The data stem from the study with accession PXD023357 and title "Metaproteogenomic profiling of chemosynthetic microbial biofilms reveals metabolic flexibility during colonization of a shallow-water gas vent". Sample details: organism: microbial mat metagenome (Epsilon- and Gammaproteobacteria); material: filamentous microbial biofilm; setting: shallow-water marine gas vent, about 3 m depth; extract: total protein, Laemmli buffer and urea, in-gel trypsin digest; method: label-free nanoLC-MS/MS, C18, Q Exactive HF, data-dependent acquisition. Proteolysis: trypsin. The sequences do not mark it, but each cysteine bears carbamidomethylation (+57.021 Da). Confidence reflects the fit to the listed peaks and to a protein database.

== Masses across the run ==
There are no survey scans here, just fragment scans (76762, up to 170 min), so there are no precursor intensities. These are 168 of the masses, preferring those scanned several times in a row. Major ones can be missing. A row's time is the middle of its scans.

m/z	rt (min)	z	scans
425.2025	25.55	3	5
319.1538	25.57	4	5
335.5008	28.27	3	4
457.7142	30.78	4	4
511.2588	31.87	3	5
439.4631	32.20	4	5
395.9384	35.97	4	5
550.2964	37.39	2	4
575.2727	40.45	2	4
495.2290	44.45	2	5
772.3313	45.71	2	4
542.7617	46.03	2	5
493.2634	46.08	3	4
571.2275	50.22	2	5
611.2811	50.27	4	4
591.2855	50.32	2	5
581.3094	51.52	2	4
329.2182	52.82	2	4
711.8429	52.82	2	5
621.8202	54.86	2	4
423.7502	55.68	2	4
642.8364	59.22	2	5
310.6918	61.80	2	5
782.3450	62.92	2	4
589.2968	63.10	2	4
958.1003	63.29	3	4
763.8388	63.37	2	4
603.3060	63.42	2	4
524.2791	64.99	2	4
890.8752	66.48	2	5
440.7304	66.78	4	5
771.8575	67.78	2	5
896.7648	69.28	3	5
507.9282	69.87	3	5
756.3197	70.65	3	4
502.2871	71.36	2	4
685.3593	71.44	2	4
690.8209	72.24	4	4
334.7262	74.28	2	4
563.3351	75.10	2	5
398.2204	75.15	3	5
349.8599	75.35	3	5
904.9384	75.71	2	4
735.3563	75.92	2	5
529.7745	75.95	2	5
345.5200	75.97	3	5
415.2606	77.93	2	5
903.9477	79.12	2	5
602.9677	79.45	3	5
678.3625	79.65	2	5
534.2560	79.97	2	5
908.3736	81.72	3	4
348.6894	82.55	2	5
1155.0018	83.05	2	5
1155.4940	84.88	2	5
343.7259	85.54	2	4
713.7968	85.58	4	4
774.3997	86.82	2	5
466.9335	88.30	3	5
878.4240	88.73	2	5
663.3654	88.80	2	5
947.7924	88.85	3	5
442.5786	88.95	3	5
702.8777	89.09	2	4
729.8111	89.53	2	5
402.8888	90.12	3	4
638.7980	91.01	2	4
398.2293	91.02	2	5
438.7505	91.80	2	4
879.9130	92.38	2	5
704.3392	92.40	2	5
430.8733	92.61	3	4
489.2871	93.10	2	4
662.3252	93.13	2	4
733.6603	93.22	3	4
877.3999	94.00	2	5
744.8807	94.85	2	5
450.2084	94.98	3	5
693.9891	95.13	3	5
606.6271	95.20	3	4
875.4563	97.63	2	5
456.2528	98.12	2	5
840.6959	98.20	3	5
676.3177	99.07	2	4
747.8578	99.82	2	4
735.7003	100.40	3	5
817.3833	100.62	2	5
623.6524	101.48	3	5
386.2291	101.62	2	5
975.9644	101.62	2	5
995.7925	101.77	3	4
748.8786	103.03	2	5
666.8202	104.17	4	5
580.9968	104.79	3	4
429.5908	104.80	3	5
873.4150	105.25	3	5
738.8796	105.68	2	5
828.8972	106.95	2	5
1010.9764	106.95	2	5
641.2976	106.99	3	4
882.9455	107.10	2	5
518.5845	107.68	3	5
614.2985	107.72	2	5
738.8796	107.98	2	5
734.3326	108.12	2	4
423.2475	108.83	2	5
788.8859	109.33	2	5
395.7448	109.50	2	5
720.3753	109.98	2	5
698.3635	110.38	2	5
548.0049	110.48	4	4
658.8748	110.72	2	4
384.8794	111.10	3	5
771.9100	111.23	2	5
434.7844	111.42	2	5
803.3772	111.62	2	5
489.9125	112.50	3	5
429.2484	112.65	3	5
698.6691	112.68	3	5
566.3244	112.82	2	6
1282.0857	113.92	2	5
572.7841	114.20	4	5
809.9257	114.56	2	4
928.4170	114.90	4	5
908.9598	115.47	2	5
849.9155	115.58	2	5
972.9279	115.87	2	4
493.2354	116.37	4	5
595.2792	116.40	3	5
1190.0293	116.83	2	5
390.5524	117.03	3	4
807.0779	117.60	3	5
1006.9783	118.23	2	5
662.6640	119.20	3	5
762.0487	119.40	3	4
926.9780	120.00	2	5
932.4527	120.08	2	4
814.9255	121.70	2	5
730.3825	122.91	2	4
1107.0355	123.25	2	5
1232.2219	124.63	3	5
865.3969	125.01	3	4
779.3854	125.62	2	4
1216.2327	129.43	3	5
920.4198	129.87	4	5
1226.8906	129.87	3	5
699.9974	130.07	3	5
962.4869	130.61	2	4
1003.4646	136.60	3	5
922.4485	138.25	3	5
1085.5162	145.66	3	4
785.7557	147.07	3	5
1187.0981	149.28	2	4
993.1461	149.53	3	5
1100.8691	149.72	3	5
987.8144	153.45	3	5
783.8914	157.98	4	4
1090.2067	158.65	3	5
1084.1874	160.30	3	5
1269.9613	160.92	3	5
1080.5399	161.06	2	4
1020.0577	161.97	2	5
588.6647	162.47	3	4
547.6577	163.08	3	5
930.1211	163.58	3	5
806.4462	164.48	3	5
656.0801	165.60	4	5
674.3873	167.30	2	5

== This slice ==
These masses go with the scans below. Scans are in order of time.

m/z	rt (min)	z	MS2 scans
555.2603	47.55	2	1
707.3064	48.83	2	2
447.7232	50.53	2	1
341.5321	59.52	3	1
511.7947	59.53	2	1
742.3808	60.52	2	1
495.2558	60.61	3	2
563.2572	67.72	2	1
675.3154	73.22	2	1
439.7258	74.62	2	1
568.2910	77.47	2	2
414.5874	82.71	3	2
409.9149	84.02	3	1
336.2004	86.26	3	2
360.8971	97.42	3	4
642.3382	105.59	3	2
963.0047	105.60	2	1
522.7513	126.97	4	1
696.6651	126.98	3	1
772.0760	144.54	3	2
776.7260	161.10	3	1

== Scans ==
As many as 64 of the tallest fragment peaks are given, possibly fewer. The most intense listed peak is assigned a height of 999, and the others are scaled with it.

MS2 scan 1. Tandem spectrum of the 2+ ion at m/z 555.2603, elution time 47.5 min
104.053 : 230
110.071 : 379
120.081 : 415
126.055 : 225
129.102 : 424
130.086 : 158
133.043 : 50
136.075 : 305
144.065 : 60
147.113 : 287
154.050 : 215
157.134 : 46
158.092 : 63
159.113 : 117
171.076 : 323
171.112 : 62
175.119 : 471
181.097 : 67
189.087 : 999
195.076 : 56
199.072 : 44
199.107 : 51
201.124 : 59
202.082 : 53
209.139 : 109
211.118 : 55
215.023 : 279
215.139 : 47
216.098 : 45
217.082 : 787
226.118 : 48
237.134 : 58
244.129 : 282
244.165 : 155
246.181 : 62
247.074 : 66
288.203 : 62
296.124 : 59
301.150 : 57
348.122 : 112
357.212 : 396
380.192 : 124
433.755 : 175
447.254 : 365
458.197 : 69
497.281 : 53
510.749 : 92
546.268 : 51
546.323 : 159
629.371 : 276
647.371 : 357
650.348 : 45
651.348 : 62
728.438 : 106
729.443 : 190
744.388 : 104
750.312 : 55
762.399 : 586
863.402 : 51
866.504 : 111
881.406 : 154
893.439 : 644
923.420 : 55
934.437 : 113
Peak assignments:
ion	m/z
y1 +K	147.113
y2 +V	246.181
y4 +SN	447.254
y5 +V	546.323
y6 +T	647.371
y7 +D	762.399
y8 +M	893.439
b2 +SE	217.082
b3 +M	348.122
y1-H2O	129.102
y1-NH3	130.086
y7-H2O	744.388
b2-H2O	199.072
a2	189.087
TV internal	201.124
SN internal	202.082
MD internal	247.074
VSN internal	301.150
Imm-M	104.053
Putative IDs: {"SEMDTVSNVK": "99%"}

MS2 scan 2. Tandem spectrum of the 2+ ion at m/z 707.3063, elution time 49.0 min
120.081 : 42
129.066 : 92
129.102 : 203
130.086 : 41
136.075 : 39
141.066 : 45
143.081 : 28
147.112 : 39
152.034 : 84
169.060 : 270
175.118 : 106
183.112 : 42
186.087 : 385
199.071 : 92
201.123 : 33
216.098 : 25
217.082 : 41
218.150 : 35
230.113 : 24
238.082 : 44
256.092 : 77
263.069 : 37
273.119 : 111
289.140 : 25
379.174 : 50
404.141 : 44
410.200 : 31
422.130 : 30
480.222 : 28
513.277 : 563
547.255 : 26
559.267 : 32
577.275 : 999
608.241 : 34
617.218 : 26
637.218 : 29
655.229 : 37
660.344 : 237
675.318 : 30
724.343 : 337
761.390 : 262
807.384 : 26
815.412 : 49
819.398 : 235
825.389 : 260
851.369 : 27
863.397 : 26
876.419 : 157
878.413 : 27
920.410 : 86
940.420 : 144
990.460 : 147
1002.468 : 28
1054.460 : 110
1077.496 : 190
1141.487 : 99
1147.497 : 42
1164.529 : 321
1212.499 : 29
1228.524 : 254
Peak assignments:
ion	m/z
y1 +R	175.118
y3 +GM[+15.9949]	379.174
y4 +T	480.222
y5 +P	577.275
y6 +F	724.343
y7 +T	825.389
y8 +D	940.420
y9 +N	1054.460
y10 +S	1141.487
y11 +S	1228.524
b2 +GQ	186.087
b3 +S	273.119
y5-CH4SO	513.277
y5-H2O	559.267
y6-CH4SO	660.344
y7-CH4SO	761.390
y7-H2O	807.384
y8-CH4SO	876.419
y9-CH4SO	990.460
y10-CH4SO	1077.496
y11-CH4SO	1164.529
b2-NH3	169.060
b3-NH3	256.092
DT-H2O internal	199.071
QS internal	216.098
DT internal	217.082
SSND internal	404.141
Imm-F	120.081
Putative IDs: {"GQSSNDTFPTGM[+15.9949]R": "99%"}

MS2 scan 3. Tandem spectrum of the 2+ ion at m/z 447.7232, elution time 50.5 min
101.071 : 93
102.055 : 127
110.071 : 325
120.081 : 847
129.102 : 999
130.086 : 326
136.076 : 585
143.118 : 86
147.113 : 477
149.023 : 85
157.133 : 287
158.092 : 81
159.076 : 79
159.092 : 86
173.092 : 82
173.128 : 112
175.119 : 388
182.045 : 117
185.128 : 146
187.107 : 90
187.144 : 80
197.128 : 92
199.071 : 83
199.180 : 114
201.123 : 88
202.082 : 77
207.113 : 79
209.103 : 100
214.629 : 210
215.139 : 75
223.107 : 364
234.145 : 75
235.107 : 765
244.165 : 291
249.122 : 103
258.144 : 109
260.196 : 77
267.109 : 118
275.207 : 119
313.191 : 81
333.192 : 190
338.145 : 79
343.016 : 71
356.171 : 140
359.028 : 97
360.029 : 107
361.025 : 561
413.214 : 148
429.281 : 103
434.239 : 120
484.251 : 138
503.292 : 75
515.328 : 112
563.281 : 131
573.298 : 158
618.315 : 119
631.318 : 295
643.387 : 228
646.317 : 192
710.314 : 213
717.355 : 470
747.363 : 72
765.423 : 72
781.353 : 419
Peak assignments:
ion	m/z
y1 +K	147.113
y2 +W	333.192
y3 +T	434.239
y4 +E	563.281
y5 +M[+15.9949]	710.314
y6 +A	781.353
b2 +IA	185.128
y1-H2O	129.102
y1-NH3	130.086
y5-CH4SO	646.317
y6-CH4SO	717.355
a2	157.133
Imm-E	102.055
Imm-W	159.092
Putative IDs: {"IAM[+15.9949]ETWK": "99%"}

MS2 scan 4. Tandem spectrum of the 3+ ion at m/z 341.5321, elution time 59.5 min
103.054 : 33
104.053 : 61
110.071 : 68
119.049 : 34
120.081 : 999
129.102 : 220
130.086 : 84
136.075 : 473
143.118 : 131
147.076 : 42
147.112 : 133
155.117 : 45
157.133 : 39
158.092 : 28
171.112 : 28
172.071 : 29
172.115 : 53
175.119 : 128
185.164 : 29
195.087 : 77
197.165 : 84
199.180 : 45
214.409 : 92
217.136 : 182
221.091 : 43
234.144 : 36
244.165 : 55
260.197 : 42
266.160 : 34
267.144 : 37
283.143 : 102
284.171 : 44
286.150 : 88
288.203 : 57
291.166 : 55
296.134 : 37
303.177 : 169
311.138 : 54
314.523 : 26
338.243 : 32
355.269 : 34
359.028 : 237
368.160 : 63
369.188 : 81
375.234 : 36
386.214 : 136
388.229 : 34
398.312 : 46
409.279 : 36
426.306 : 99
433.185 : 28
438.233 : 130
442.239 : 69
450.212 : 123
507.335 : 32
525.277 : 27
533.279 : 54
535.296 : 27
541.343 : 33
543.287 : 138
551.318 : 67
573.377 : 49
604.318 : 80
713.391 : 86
Peak assignments:
ion	m/z
y1 +R	175.119
y2 +Q	303.177
y3 +M[+15.9949]	450.212
b3 +KIL	355.269
b4 +A	426.306
b5 +F	573.377
y1-NH3	158.092
y2-NH3	286.150
y3-CH4SO	386.214
y3-NH3	433.185
y4-CH4SO	533.279
y5-CH4SO	604.318
b3-NH3	338.243
b4-NH3	409.279
a4	398.312
Imm-M	104.053
Imm-F	120.081
Putative IDs: {"KILAFM[+15.9949]QR": "99%"}

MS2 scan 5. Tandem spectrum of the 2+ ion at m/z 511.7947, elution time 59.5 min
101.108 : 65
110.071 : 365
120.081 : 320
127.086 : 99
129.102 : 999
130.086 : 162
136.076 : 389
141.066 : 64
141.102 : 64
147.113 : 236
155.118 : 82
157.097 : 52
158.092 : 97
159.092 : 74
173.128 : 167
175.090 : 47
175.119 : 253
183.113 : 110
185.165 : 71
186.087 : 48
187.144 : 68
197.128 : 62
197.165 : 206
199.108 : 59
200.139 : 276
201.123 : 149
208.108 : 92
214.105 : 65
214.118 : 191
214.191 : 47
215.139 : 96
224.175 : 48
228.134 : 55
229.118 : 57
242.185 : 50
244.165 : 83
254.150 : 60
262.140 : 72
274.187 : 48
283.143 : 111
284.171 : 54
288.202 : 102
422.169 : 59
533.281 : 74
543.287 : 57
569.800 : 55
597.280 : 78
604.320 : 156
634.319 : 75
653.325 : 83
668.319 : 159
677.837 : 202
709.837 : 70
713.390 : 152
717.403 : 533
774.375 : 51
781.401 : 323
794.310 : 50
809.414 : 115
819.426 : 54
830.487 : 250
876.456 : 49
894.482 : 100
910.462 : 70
Peak assignments:
ion	m/z
y1 +R	175.119
y4 +FM[+15.9949]Q	597.280
y5 +A	668.319
y6 +L	781.401
y7 +I	894.482
b2 +KI	242.185
y1-NH3	158.092
y4-CH4SO	533.281
y5-CH4SO	604.320
y6-CH4SO	717.403
y7-CH4SO	830.487
b2-H2O	224.175
a1	101.108
a2	214.191
Imm-F	120.081
Putative IDs: {"KILAFM[+15.9949]QR": "99%"}

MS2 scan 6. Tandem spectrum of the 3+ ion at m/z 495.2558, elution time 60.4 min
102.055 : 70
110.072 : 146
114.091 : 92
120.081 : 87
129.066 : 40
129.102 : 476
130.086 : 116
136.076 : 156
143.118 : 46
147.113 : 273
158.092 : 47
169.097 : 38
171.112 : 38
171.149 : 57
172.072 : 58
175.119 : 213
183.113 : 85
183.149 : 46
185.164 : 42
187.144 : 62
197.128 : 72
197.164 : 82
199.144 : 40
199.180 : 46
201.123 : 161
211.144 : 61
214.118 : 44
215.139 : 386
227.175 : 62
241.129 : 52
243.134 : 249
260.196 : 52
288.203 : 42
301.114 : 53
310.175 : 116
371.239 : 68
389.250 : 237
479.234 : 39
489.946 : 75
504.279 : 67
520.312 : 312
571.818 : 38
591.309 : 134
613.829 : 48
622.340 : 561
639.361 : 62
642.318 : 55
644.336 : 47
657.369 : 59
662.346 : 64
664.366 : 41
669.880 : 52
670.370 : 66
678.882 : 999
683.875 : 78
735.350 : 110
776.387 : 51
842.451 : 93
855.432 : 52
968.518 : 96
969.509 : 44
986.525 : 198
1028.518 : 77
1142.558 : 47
Peak assignments: no ion series assigned
Putative IDs: unassigned

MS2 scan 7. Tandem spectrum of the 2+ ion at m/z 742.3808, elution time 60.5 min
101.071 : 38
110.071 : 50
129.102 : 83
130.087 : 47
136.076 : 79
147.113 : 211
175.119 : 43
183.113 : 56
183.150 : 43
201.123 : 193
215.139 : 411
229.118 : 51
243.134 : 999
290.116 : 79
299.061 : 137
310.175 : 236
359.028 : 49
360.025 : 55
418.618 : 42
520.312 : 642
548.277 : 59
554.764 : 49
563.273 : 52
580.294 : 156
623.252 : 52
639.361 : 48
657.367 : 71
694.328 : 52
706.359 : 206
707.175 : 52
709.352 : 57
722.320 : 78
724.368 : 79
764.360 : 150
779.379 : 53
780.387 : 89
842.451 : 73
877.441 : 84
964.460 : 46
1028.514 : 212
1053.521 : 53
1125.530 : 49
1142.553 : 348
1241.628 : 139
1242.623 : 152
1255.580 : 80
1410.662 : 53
Peak assignments: no ion series assigned
Putative IDs: unknown

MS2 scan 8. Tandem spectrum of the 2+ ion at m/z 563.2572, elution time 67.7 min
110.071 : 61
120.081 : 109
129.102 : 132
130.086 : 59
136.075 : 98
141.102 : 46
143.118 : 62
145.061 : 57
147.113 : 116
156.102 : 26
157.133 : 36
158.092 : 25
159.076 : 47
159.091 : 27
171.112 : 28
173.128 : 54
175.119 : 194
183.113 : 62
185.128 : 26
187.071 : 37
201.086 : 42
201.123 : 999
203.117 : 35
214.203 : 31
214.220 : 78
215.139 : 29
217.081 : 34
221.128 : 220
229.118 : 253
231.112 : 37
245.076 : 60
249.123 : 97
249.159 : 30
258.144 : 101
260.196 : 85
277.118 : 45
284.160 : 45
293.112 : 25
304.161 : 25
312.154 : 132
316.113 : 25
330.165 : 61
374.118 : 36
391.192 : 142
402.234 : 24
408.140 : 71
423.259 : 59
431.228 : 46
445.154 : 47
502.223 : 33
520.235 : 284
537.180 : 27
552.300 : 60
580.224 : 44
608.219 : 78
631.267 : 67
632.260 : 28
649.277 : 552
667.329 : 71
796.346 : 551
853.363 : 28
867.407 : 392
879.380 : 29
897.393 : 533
Peak assignments:
ion	m/z
y1 +R	175.119
y2 +E	304.161
y3 +S	391.192
y4 +E	520.235
y5 +E	649.277
y6 +F	796.346
y7 +T	897.393
b2 +DL	229.118
b3 +T	330.165
y1-NH3	158.092
y4-H2O	502.223
y5-H2O	631.267
y7-H2O	879.380
b3-H2O	312.154
a2	201.123
LT internal	215.139
ES internal	217.081
TF-CO internal	221.128
TF-H2O internal	231.112
TF internal	249.123
FE internal	277.118
Imm-F	120.081
Putative IDs: {"DLTFEESER": "99%"}

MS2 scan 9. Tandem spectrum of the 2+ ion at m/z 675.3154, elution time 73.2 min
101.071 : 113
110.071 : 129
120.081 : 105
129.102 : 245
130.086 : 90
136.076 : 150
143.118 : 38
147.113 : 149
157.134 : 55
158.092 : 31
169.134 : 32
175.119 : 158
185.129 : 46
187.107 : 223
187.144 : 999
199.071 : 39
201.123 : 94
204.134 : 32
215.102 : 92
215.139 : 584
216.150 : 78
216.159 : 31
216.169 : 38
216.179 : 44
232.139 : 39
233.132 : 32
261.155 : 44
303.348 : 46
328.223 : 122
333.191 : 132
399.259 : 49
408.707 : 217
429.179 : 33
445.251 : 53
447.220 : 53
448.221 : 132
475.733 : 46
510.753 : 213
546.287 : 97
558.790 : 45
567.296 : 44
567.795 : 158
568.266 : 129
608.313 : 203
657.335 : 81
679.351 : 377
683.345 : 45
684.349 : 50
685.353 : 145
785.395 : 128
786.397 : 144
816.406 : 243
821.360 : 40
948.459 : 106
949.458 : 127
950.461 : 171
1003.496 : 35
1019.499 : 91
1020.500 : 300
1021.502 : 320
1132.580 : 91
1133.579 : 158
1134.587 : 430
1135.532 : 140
Peak assignments:
ion	m/z
y1 +R	175.119
y2 +G	232.139
y4 +NV	445.251
y5 +Y	608.313
y6 +A	679.351
y7 +H	816.406
y7(2+)	408.707
y9 +GF	1020.500
y9(2+)	510.753
y10 +D	1135.532
y10(2+)	568.266
b2 +DV	215.102
y1-NH3	158.092
a2	187.107
AYNV internal	448.221
Imm-H	110.071
Imm-F	120.081
Imm-Y	136.076
y9 M+1	1021.502
Putative IDs: {"DVDGFHAYNVGR": "99%"}

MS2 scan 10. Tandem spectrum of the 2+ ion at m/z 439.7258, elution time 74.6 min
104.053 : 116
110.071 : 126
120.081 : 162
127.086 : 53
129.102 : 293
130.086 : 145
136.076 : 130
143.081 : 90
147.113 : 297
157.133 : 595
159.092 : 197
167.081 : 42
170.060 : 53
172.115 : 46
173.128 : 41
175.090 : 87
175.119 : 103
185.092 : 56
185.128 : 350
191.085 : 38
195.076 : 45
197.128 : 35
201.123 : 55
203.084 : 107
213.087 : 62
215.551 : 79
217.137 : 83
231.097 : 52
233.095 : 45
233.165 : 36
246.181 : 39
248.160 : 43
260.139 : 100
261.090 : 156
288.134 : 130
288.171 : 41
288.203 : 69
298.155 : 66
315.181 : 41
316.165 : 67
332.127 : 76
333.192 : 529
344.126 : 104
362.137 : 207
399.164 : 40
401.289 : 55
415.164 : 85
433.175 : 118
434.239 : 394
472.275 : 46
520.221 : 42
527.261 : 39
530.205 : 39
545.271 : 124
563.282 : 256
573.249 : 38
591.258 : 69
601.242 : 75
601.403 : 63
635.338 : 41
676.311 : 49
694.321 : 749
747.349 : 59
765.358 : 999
Compared with scan 3, the neutral mass is about 15.99 Da lighter. Recurring here: scan 3's b2, y1, y2, y3 and y4. Shifted by that mass: that scan's y5 to 694.321, y6 to 765.358.
Peak assignments:
ion	m/z
y1 +K	147.113
y2 +W	333.192
y3 +T	434.239
y4 +E	563.282
y5 +M	694.321
y6 +A	765.358
b2 +IA	185.128
b3 +M	316.165
y1-H2O	129.102
y1-NH3	130.086
y2-H2O	315.181
y4-H2O	545.271
y5-H2O	676.311
y6-H2O	747.349
b3-H2O	298.155
a2	157.133
a3	288.171
AM-CO internal	175.090
AM internal	203.084
ET-H2O internal	213.087
ET internal	231.097
ME-CO internal	233.095
TW-CO internal	260.139
ME internal	261.090
TW internal	288.134
AME internal	332.127
MET-H2O internal	344.126
MET internal	362.137
AMET internal	433.175
Imm-M	104.053
Imm-W	159.092
Putative IDs: {"IAMETWK": "99%"}

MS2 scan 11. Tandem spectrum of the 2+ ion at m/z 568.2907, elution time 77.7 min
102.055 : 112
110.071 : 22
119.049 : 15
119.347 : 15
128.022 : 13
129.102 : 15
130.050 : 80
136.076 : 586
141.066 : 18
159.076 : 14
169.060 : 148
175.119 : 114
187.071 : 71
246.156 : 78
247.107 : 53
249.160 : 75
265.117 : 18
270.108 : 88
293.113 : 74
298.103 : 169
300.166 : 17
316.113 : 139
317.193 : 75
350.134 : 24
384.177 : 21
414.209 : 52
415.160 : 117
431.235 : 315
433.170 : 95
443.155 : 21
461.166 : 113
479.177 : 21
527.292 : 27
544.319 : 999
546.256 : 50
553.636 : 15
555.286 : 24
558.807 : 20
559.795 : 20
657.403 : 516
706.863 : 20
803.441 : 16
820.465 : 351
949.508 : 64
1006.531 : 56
Peak assignments:
ion	m/z
y1 +R	175.119
y2 +A	246.156
y3 +A	317.193
y4 +N	431.235
y5 +L	544.319
y6 +I	657.403
y7 +Y	820.465
y8 +E	949.508
y9 +G	1006.531
b2 +EG	187.071
b3 +E	316.113
b4 +Y	479.177
y3-NH3	300.166
y4-NH3	414.209
y5-NH3	527.292
y7-NH3	803.441
b2-H2O	169.060
b3-H2O	298.103
b4-H2O	461.166
a1	102.055
a2	159.076
EY-CO internal	265.117
EY internal	293.113
GEY internal	350.134
Imm-Y	136.076
Putative IDs: {"EGEYILNAAR": "99%"}

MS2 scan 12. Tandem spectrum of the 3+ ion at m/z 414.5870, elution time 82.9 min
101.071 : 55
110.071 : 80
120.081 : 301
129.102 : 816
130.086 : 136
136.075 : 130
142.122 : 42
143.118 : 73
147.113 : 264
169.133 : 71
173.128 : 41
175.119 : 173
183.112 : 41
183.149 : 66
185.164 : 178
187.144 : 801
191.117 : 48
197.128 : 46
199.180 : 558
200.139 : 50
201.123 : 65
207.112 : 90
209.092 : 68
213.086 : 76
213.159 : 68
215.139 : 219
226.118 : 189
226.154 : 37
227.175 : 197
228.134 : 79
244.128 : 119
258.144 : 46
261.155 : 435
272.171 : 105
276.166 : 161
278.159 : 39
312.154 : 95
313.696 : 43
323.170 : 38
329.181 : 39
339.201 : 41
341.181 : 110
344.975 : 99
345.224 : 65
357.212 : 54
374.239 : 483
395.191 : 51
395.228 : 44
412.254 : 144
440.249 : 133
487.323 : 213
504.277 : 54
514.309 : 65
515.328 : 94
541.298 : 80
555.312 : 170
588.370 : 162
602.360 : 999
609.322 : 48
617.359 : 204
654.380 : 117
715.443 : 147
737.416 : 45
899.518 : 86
Peak assignments: no ion series assigned
Putative IDs: none found

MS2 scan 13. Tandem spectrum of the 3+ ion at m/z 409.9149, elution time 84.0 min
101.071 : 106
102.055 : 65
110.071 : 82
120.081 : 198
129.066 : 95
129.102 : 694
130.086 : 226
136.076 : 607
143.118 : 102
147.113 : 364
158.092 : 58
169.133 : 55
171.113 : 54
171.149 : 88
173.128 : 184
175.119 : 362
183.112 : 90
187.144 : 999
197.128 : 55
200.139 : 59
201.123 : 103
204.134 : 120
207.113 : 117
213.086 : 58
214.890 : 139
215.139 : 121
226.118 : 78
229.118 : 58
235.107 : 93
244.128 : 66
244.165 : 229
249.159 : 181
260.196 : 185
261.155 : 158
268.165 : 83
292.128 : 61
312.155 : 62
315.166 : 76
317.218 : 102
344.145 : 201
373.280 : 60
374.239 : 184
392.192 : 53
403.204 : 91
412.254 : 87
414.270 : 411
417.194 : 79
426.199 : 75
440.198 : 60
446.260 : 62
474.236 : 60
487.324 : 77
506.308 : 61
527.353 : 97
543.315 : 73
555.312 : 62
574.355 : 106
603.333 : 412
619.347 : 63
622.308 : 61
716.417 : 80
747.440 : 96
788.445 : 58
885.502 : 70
Peak assignments:
ion	m/z
y1 +K	147.113
y2 +N	261.155
y3 +L	374.239
y4 +L	487.324
y4(2+)	244.165
y5 +S	574.355
y7 +DV	788.445
y8 +P	885.502
b2 +TI	215.139
b5 +KPD	555.312
y1-H2O	129.102
y1-NH3	130.086
y2-NH3	244.128
b2-H2O	197.128
a2	187.144
PDV internal	312.155
Putative IDs: {"TIKPDVSLLNK": "50%", "TIKPDVSILNK": "50%"}
I/L variants: identical fragment masses.

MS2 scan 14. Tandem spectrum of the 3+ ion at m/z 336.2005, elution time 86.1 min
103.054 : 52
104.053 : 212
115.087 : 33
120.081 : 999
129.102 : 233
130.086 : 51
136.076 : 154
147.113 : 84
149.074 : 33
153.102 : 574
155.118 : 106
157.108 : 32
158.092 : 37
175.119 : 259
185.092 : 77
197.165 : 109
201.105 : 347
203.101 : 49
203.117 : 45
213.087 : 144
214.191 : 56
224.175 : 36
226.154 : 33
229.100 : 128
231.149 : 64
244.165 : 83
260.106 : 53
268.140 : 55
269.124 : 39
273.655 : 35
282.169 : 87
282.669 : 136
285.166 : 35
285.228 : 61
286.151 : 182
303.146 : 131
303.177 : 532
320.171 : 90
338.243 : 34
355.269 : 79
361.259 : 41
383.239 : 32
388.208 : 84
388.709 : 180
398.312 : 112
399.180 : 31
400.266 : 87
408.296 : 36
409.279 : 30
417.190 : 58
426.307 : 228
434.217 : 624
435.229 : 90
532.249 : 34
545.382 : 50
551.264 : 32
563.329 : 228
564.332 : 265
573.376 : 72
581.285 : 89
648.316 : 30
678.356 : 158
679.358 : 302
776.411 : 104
Compared with scan 4, the neutral mass is about 15.99 Da lighter. Shared peaks include that scan's b3, b4, b5, y1 and y2. Shifted by that mass: that scan's y3 to 434.217.
Peak assignments:
ion	m/z
y1 +R	175.119
y2 +Q	303.177
y3 +M	434.217
y4 +F	581.285
b3 +KIL	355.269
b4 +A	426.307
b5 +F	573.376
y1-H2O	157.108
y1-NH3	158.092
y2-H2O	285.166
y2-NH3	286.151
y3-NH3	417.190
b2-H2O	224.175
b3-NH3	338.243
b4-H2O	408.296
b4-NH3	409.279
a2	214.191
a4	398.312
a5	545.382
MQ internal	260.106
Imm-M	104.053
Imm-F	120.081
Putative IDs: {"KILAFMQR": "99%"}

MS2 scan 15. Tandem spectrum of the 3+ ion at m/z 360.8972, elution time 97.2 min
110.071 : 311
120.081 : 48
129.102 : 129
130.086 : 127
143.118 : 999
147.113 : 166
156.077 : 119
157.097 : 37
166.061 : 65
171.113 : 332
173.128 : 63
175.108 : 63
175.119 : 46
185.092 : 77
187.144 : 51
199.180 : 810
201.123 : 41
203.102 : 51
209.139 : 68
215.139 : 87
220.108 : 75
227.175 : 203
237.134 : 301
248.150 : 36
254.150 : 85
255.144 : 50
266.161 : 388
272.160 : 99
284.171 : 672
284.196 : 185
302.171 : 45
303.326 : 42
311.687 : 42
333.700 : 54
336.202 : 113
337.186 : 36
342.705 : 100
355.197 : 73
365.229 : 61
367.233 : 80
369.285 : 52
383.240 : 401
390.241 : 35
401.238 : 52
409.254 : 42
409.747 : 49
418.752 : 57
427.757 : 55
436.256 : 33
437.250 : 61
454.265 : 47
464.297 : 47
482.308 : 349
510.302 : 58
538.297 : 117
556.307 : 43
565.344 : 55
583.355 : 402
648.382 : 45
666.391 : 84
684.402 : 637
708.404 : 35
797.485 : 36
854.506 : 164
Peak assignments:
ion	m/z
y1 +K	147.113
y2 +H	284.171
y3 +V	383.240
y4 +V	482.308
y5 +T	583.355
y6 +T	684.402
y6(2+)	342.705
y7 +L	797.485
y8 +G	854.506
y8(2+)	427.757
b2 +LL	227.175
b3 +G	284.196
y1-H2O	129.102
y1-NH3	130.086
y2-H2O	266.161
y3-H2O	365.229
y4-H2O	464.297
y5-H2O	565.344
y6-H2O	666.391
y6-H2O(2+)	333.700
y7-H2O(2+)	390.241
y8-H2O(2+)	418.752
a2	199.180
LG-CO internal	143.118
LG internal	171.113
TV-CO internal	173.128
TT-CO internal	175.108
TT-H2O internal	185.092
LT-CO internal	187.144
TV internal	201.123
TT internal	203.102
VH-CO internal	209.139
LT internal	215.139
VH internal	237.134
GLT-H2O internal	254.150
GLT internal	272.160
TTV internal	302.171
VVH internal	336.202
TTVV internal	401.238
TVVH internal	437.250
Imm-H	110.071
Putative IDs: {"LLGLTTVVHK": "99%"}

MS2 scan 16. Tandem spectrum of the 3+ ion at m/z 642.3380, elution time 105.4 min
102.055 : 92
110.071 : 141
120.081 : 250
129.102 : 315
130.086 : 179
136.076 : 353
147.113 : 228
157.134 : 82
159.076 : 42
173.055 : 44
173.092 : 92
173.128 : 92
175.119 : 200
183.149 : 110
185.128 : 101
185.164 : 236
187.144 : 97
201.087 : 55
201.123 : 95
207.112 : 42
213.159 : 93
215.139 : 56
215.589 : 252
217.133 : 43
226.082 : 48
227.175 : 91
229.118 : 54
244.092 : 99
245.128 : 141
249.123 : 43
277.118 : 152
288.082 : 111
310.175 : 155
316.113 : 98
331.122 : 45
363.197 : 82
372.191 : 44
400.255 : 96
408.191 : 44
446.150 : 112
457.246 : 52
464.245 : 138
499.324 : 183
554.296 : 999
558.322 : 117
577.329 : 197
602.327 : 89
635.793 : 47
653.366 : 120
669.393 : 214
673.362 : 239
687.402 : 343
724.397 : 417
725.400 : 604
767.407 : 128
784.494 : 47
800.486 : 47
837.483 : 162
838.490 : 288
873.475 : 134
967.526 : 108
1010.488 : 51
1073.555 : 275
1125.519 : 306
Peak assignments:
ion	m/z
y1 +K	147.113
y2 +Y	310.175
y3 +F	457.246
y4 +P	554.296
y5 +V	653.366
y6 +N	767.407
y9 +GDA	1010.488
y10 +N[+0.9840]	1125.519
b4	400.255
b5 +V	499.324
b7 +ST	687.402
b8 +I	800.486
y1-H2O	129.102
y1-NH3	130.086
b7-H2O	669.393
GDA internal	244.092
N[+0.9840]GD internal	288.082
PFY internal	408.191
Imm-F	120.081
Imm-Y	136.076
Putative IDs: {"KTAVVSTIN[+0.9840]GDANVPFYK": "90%"}

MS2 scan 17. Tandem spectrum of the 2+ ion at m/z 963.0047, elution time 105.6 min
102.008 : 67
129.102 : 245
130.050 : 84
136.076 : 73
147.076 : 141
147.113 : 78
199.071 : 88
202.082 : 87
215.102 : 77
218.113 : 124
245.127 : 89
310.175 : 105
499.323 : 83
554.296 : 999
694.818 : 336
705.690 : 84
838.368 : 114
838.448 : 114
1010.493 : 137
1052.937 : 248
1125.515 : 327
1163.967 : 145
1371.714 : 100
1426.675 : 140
The same neutral mass as scan 16, at another charge and at about the same time. Shared peaks include scan 16's b5, y1, y2, y4, y9 and y10.
Peak assignments:
ion	m/z
y1 +K	147.113
y2 +Y	310.175
y4 +PF	554.296
y7 +ANV	838.448
y9 +GD	1010.493
y10 +N[+0.9840]	1125.515
y13 +STI	1426.675
b5	499.323
b14	1371.714
y1-H2O	129.102
PF internal	245.127
Imm-Y	136.076
Putative IDs: {"KTAVVSTIN[+0.9840]GDANVPFYK": "90%"}

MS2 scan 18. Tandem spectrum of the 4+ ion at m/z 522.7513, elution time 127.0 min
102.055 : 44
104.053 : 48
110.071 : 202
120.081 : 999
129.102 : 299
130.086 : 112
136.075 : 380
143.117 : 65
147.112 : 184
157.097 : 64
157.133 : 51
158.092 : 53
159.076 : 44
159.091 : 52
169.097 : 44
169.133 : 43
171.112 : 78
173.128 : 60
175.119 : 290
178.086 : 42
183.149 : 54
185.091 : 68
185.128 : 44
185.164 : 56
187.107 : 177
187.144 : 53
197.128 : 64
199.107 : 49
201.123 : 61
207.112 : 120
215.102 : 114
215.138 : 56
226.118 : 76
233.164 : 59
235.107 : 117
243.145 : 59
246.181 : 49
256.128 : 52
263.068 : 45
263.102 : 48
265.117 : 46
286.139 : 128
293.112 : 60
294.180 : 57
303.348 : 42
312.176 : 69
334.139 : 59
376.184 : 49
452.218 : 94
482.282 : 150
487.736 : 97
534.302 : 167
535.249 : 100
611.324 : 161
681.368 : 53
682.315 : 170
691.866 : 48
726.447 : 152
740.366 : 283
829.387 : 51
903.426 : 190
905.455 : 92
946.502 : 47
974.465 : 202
Peak assignments:
ion	m/z
y1 +R	175.119
y2 +H	312.176
y4 +GL	482.282
y5 +E	611.324
y6 +E	740.366
y7 +Y	903.426
y7(2+)	452.218
y8 +A	974.465
y8(2+)	487.736
b2 +NK	243.145
b4 +YE	535.249
b5 +F	682.315
b6 +F	829.387
y1-NH3	158.092
b2-NH3	226.118
VA-CO internal	143.117
VA internal	171.112
DV-CO internal	187.107
AY-CO internal	207.112
DV internal	215.102
AY internal	235.107
YE-CO internal	265.117
ADV internal	286.139
YE internal	293.112
FAD internal	334.139
Imm-E	102.055
Imm-H	110.071
Imm-F	120.081
Imm-Y	136.075
Putative IDs: {"NKYEFFADVAYEEGLHR": "99%"}

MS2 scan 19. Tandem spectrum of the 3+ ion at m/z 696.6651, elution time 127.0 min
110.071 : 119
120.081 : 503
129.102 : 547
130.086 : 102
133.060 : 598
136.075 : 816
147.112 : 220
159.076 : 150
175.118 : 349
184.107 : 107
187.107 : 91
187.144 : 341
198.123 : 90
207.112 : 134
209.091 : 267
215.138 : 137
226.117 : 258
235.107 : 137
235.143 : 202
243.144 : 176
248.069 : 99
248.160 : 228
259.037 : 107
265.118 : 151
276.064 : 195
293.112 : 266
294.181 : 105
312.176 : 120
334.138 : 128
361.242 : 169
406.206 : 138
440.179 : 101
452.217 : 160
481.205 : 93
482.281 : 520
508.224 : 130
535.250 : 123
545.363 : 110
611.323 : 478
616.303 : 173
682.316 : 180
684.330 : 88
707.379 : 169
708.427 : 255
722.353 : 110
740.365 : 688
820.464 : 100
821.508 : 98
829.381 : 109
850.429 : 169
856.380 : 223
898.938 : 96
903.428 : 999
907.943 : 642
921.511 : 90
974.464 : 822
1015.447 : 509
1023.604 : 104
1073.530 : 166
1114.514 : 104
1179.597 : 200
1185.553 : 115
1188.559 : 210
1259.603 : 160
Same neutral mass as scan 18, in a different charge state and at about the same time. Recurring here: that scan's y1, y2, y4, y5, y6, y7, y7(2+) and y8.
Peak assignments:
ion	m/z
y1 +R	175.118
y2 +H	312.176
y4 +GL	482.281
y5 +E	611.323
y6 +E	740.365
y7 +Y	903.428
y7(2+)	452.217
y8 +A	974.464
y9 +V	1073.530
y10 +D	1188.559
y11 +A	1259.603
b2 +NK	243.144
b3 +Y	406.206
b4 +E	535.250
b5 +F	682.316
b6 +F	829.381
b8 +AD	1015.447
b8(2+)	508.224
b9 +V	1114.514
b10 +A	1185.553
y6-H2O	722.353
b2-NH3	226.117
AY-CO internal	207.112
AY internal	235.107
YE-CO internal	265.118
YE internal	293.112
FAD internal	334.138
YEF internal	440.179
FFAD internal	481.205
Imm-H	110.071
Imm-F	120.081
Imm-Y	136.075
Putative IDs: {"NKYEFFADVAYEEGLHR": "99%"}

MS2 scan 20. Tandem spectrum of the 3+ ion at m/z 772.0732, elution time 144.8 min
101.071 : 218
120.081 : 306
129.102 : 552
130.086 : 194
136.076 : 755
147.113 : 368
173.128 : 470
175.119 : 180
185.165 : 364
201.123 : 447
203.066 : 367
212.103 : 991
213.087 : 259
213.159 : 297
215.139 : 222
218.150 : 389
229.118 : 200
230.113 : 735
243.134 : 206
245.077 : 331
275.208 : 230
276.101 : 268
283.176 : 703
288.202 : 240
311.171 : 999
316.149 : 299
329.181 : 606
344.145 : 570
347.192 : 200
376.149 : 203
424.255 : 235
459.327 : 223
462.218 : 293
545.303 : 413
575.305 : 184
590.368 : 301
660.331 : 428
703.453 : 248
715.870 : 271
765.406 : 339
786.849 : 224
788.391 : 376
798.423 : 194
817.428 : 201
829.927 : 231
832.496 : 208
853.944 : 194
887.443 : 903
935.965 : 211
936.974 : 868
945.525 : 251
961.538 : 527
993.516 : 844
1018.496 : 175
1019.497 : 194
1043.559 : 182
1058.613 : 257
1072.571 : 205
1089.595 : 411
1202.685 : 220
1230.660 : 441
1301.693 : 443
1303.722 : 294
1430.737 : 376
Peak assignments:
ion	m/z
y1 +K	147.113
y2 +A	218.150
y3 +E	347.192
y4 +D	462.218
y5 +I	575.305
y7 +EL	817.428
y8 +K	945.525
y9 +I	1058.613
y11 +GD	1230.660
y12 +A	1301.693
y13 +E	1430.737
y13(2+)	715.870
y14(2+) +V	765.406
y15(2+) +E	829.927
y16(2+) +D	887.443
y17(2+) +V	936.974
y18(2+) +I	993.516
b3 +GAT	230.113
b4 +V	329.181
y1-H2O	129.102
y1-NH3	130.086
y2-NH3	201.123
b3-H2O	212.103
b4-H2O	311.171
b5-H2O	424.255
a2	101.071
VI-CO internal	185.165
VI internal	213.159
EL-CO internal	215.139
EV internal	229.118
EL internal	243.134
DE internal	245.077
VDE internal	344.145
Putative IDs: {"GATVIVDEVEAGDIKELIDEAK": "99%"}

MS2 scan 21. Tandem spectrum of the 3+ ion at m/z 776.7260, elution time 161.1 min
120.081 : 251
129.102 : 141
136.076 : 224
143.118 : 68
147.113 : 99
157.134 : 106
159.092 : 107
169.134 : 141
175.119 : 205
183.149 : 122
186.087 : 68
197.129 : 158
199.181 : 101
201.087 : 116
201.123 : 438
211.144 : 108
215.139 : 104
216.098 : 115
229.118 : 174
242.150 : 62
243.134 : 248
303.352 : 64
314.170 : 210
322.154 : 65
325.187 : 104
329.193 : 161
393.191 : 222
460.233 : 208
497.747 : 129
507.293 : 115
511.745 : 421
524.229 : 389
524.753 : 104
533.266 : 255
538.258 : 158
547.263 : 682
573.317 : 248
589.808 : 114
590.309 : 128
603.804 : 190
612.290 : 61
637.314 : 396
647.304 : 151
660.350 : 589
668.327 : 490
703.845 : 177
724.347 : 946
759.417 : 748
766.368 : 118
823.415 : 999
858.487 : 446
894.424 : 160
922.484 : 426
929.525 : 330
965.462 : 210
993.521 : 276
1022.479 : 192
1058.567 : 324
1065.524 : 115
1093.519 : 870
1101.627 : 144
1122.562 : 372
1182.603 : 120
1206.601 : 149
Peak assignments:
ion	m/z
y1 +R	175.119
y2 +M[+15.9949]	322.154
y3 +A	393.191
y4 +M	524.229
y5 +L	637.314
y6 +S	724.347
y7 +V	823.415
y8 +V	922.484
y9 +A	993.521
y10 +E	1122.562
b2 +GQ	186.087
b7	766.368
b9 +GA	894.424
b10 +A	965.462
b11 +G	1022.479
b11(2+)	511.745
b12 +A	1093.519
b12(2+)	547.263
b13 +I	1206.601
b13(2+)	603.804
b14(2+) +E	668.327
b15(2+) +A	703.845
y3-CH4SO	329.193
y4-CH4SO	460.233
y5-CH4SO	573.317
y6-CH4SO	660.350
y7-CH4SO	759.417
y8-CH4SO	858.487
y9-CH4SO	929.525
y10-CH4SO	1058.567
b12-H2O(2+)	538.258
a12	1065.524
EA internal	201.087
SL internal	201.123
IE-CO internal	215.139
QI internal	242.150
IE internal	243.134
AIE internal	314.170
Putative IDs: {"GQIGHCLGAAGAIEAVVSLMAM[+15.9949]R": "98%"}

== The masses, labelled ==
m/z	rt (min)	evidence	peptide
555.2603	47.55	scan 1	SEMDTVSNVK
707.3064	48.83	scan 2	GQSSNDTFPTGM[+15.9949]R
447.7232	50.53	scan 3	IAM[+15.9949]ETWK
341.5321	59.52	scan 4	KILAFM[+15.9949]QR
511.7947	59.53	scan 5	KILAFM[+15.9949]QR
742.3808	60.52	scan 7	unknown
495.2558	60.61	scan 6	unknown
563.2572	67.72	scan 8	DLTFEESER
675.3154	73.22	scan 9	DVDGFHAYNVGR
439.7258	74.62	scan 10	IAMETWK
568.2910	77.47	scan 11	EGEYILNAAR
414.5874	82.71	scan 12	unknown
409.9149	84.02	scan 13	TIKPDVSLLNK (I or L uncertain)
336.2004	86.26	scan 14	KILAFMQR
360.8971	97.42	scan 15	LLGLTTVVHK
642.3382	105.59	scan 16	KTAVVSTIN[+0.9840]GDANVPFYK
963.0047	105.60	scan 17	KTAVVSTIN[+0.9840]GDANVPFYK
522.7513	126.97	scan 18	NKYEFFADVAYEEGLHR
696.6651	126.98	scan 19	NKYEFFADVAYEEGLHR
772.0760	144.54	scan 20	GATVIVDEVEAGDIKELIDEAK
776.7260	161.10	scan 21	GQIGHCLGAAGAIEAVVSLMAM[+15.9949]R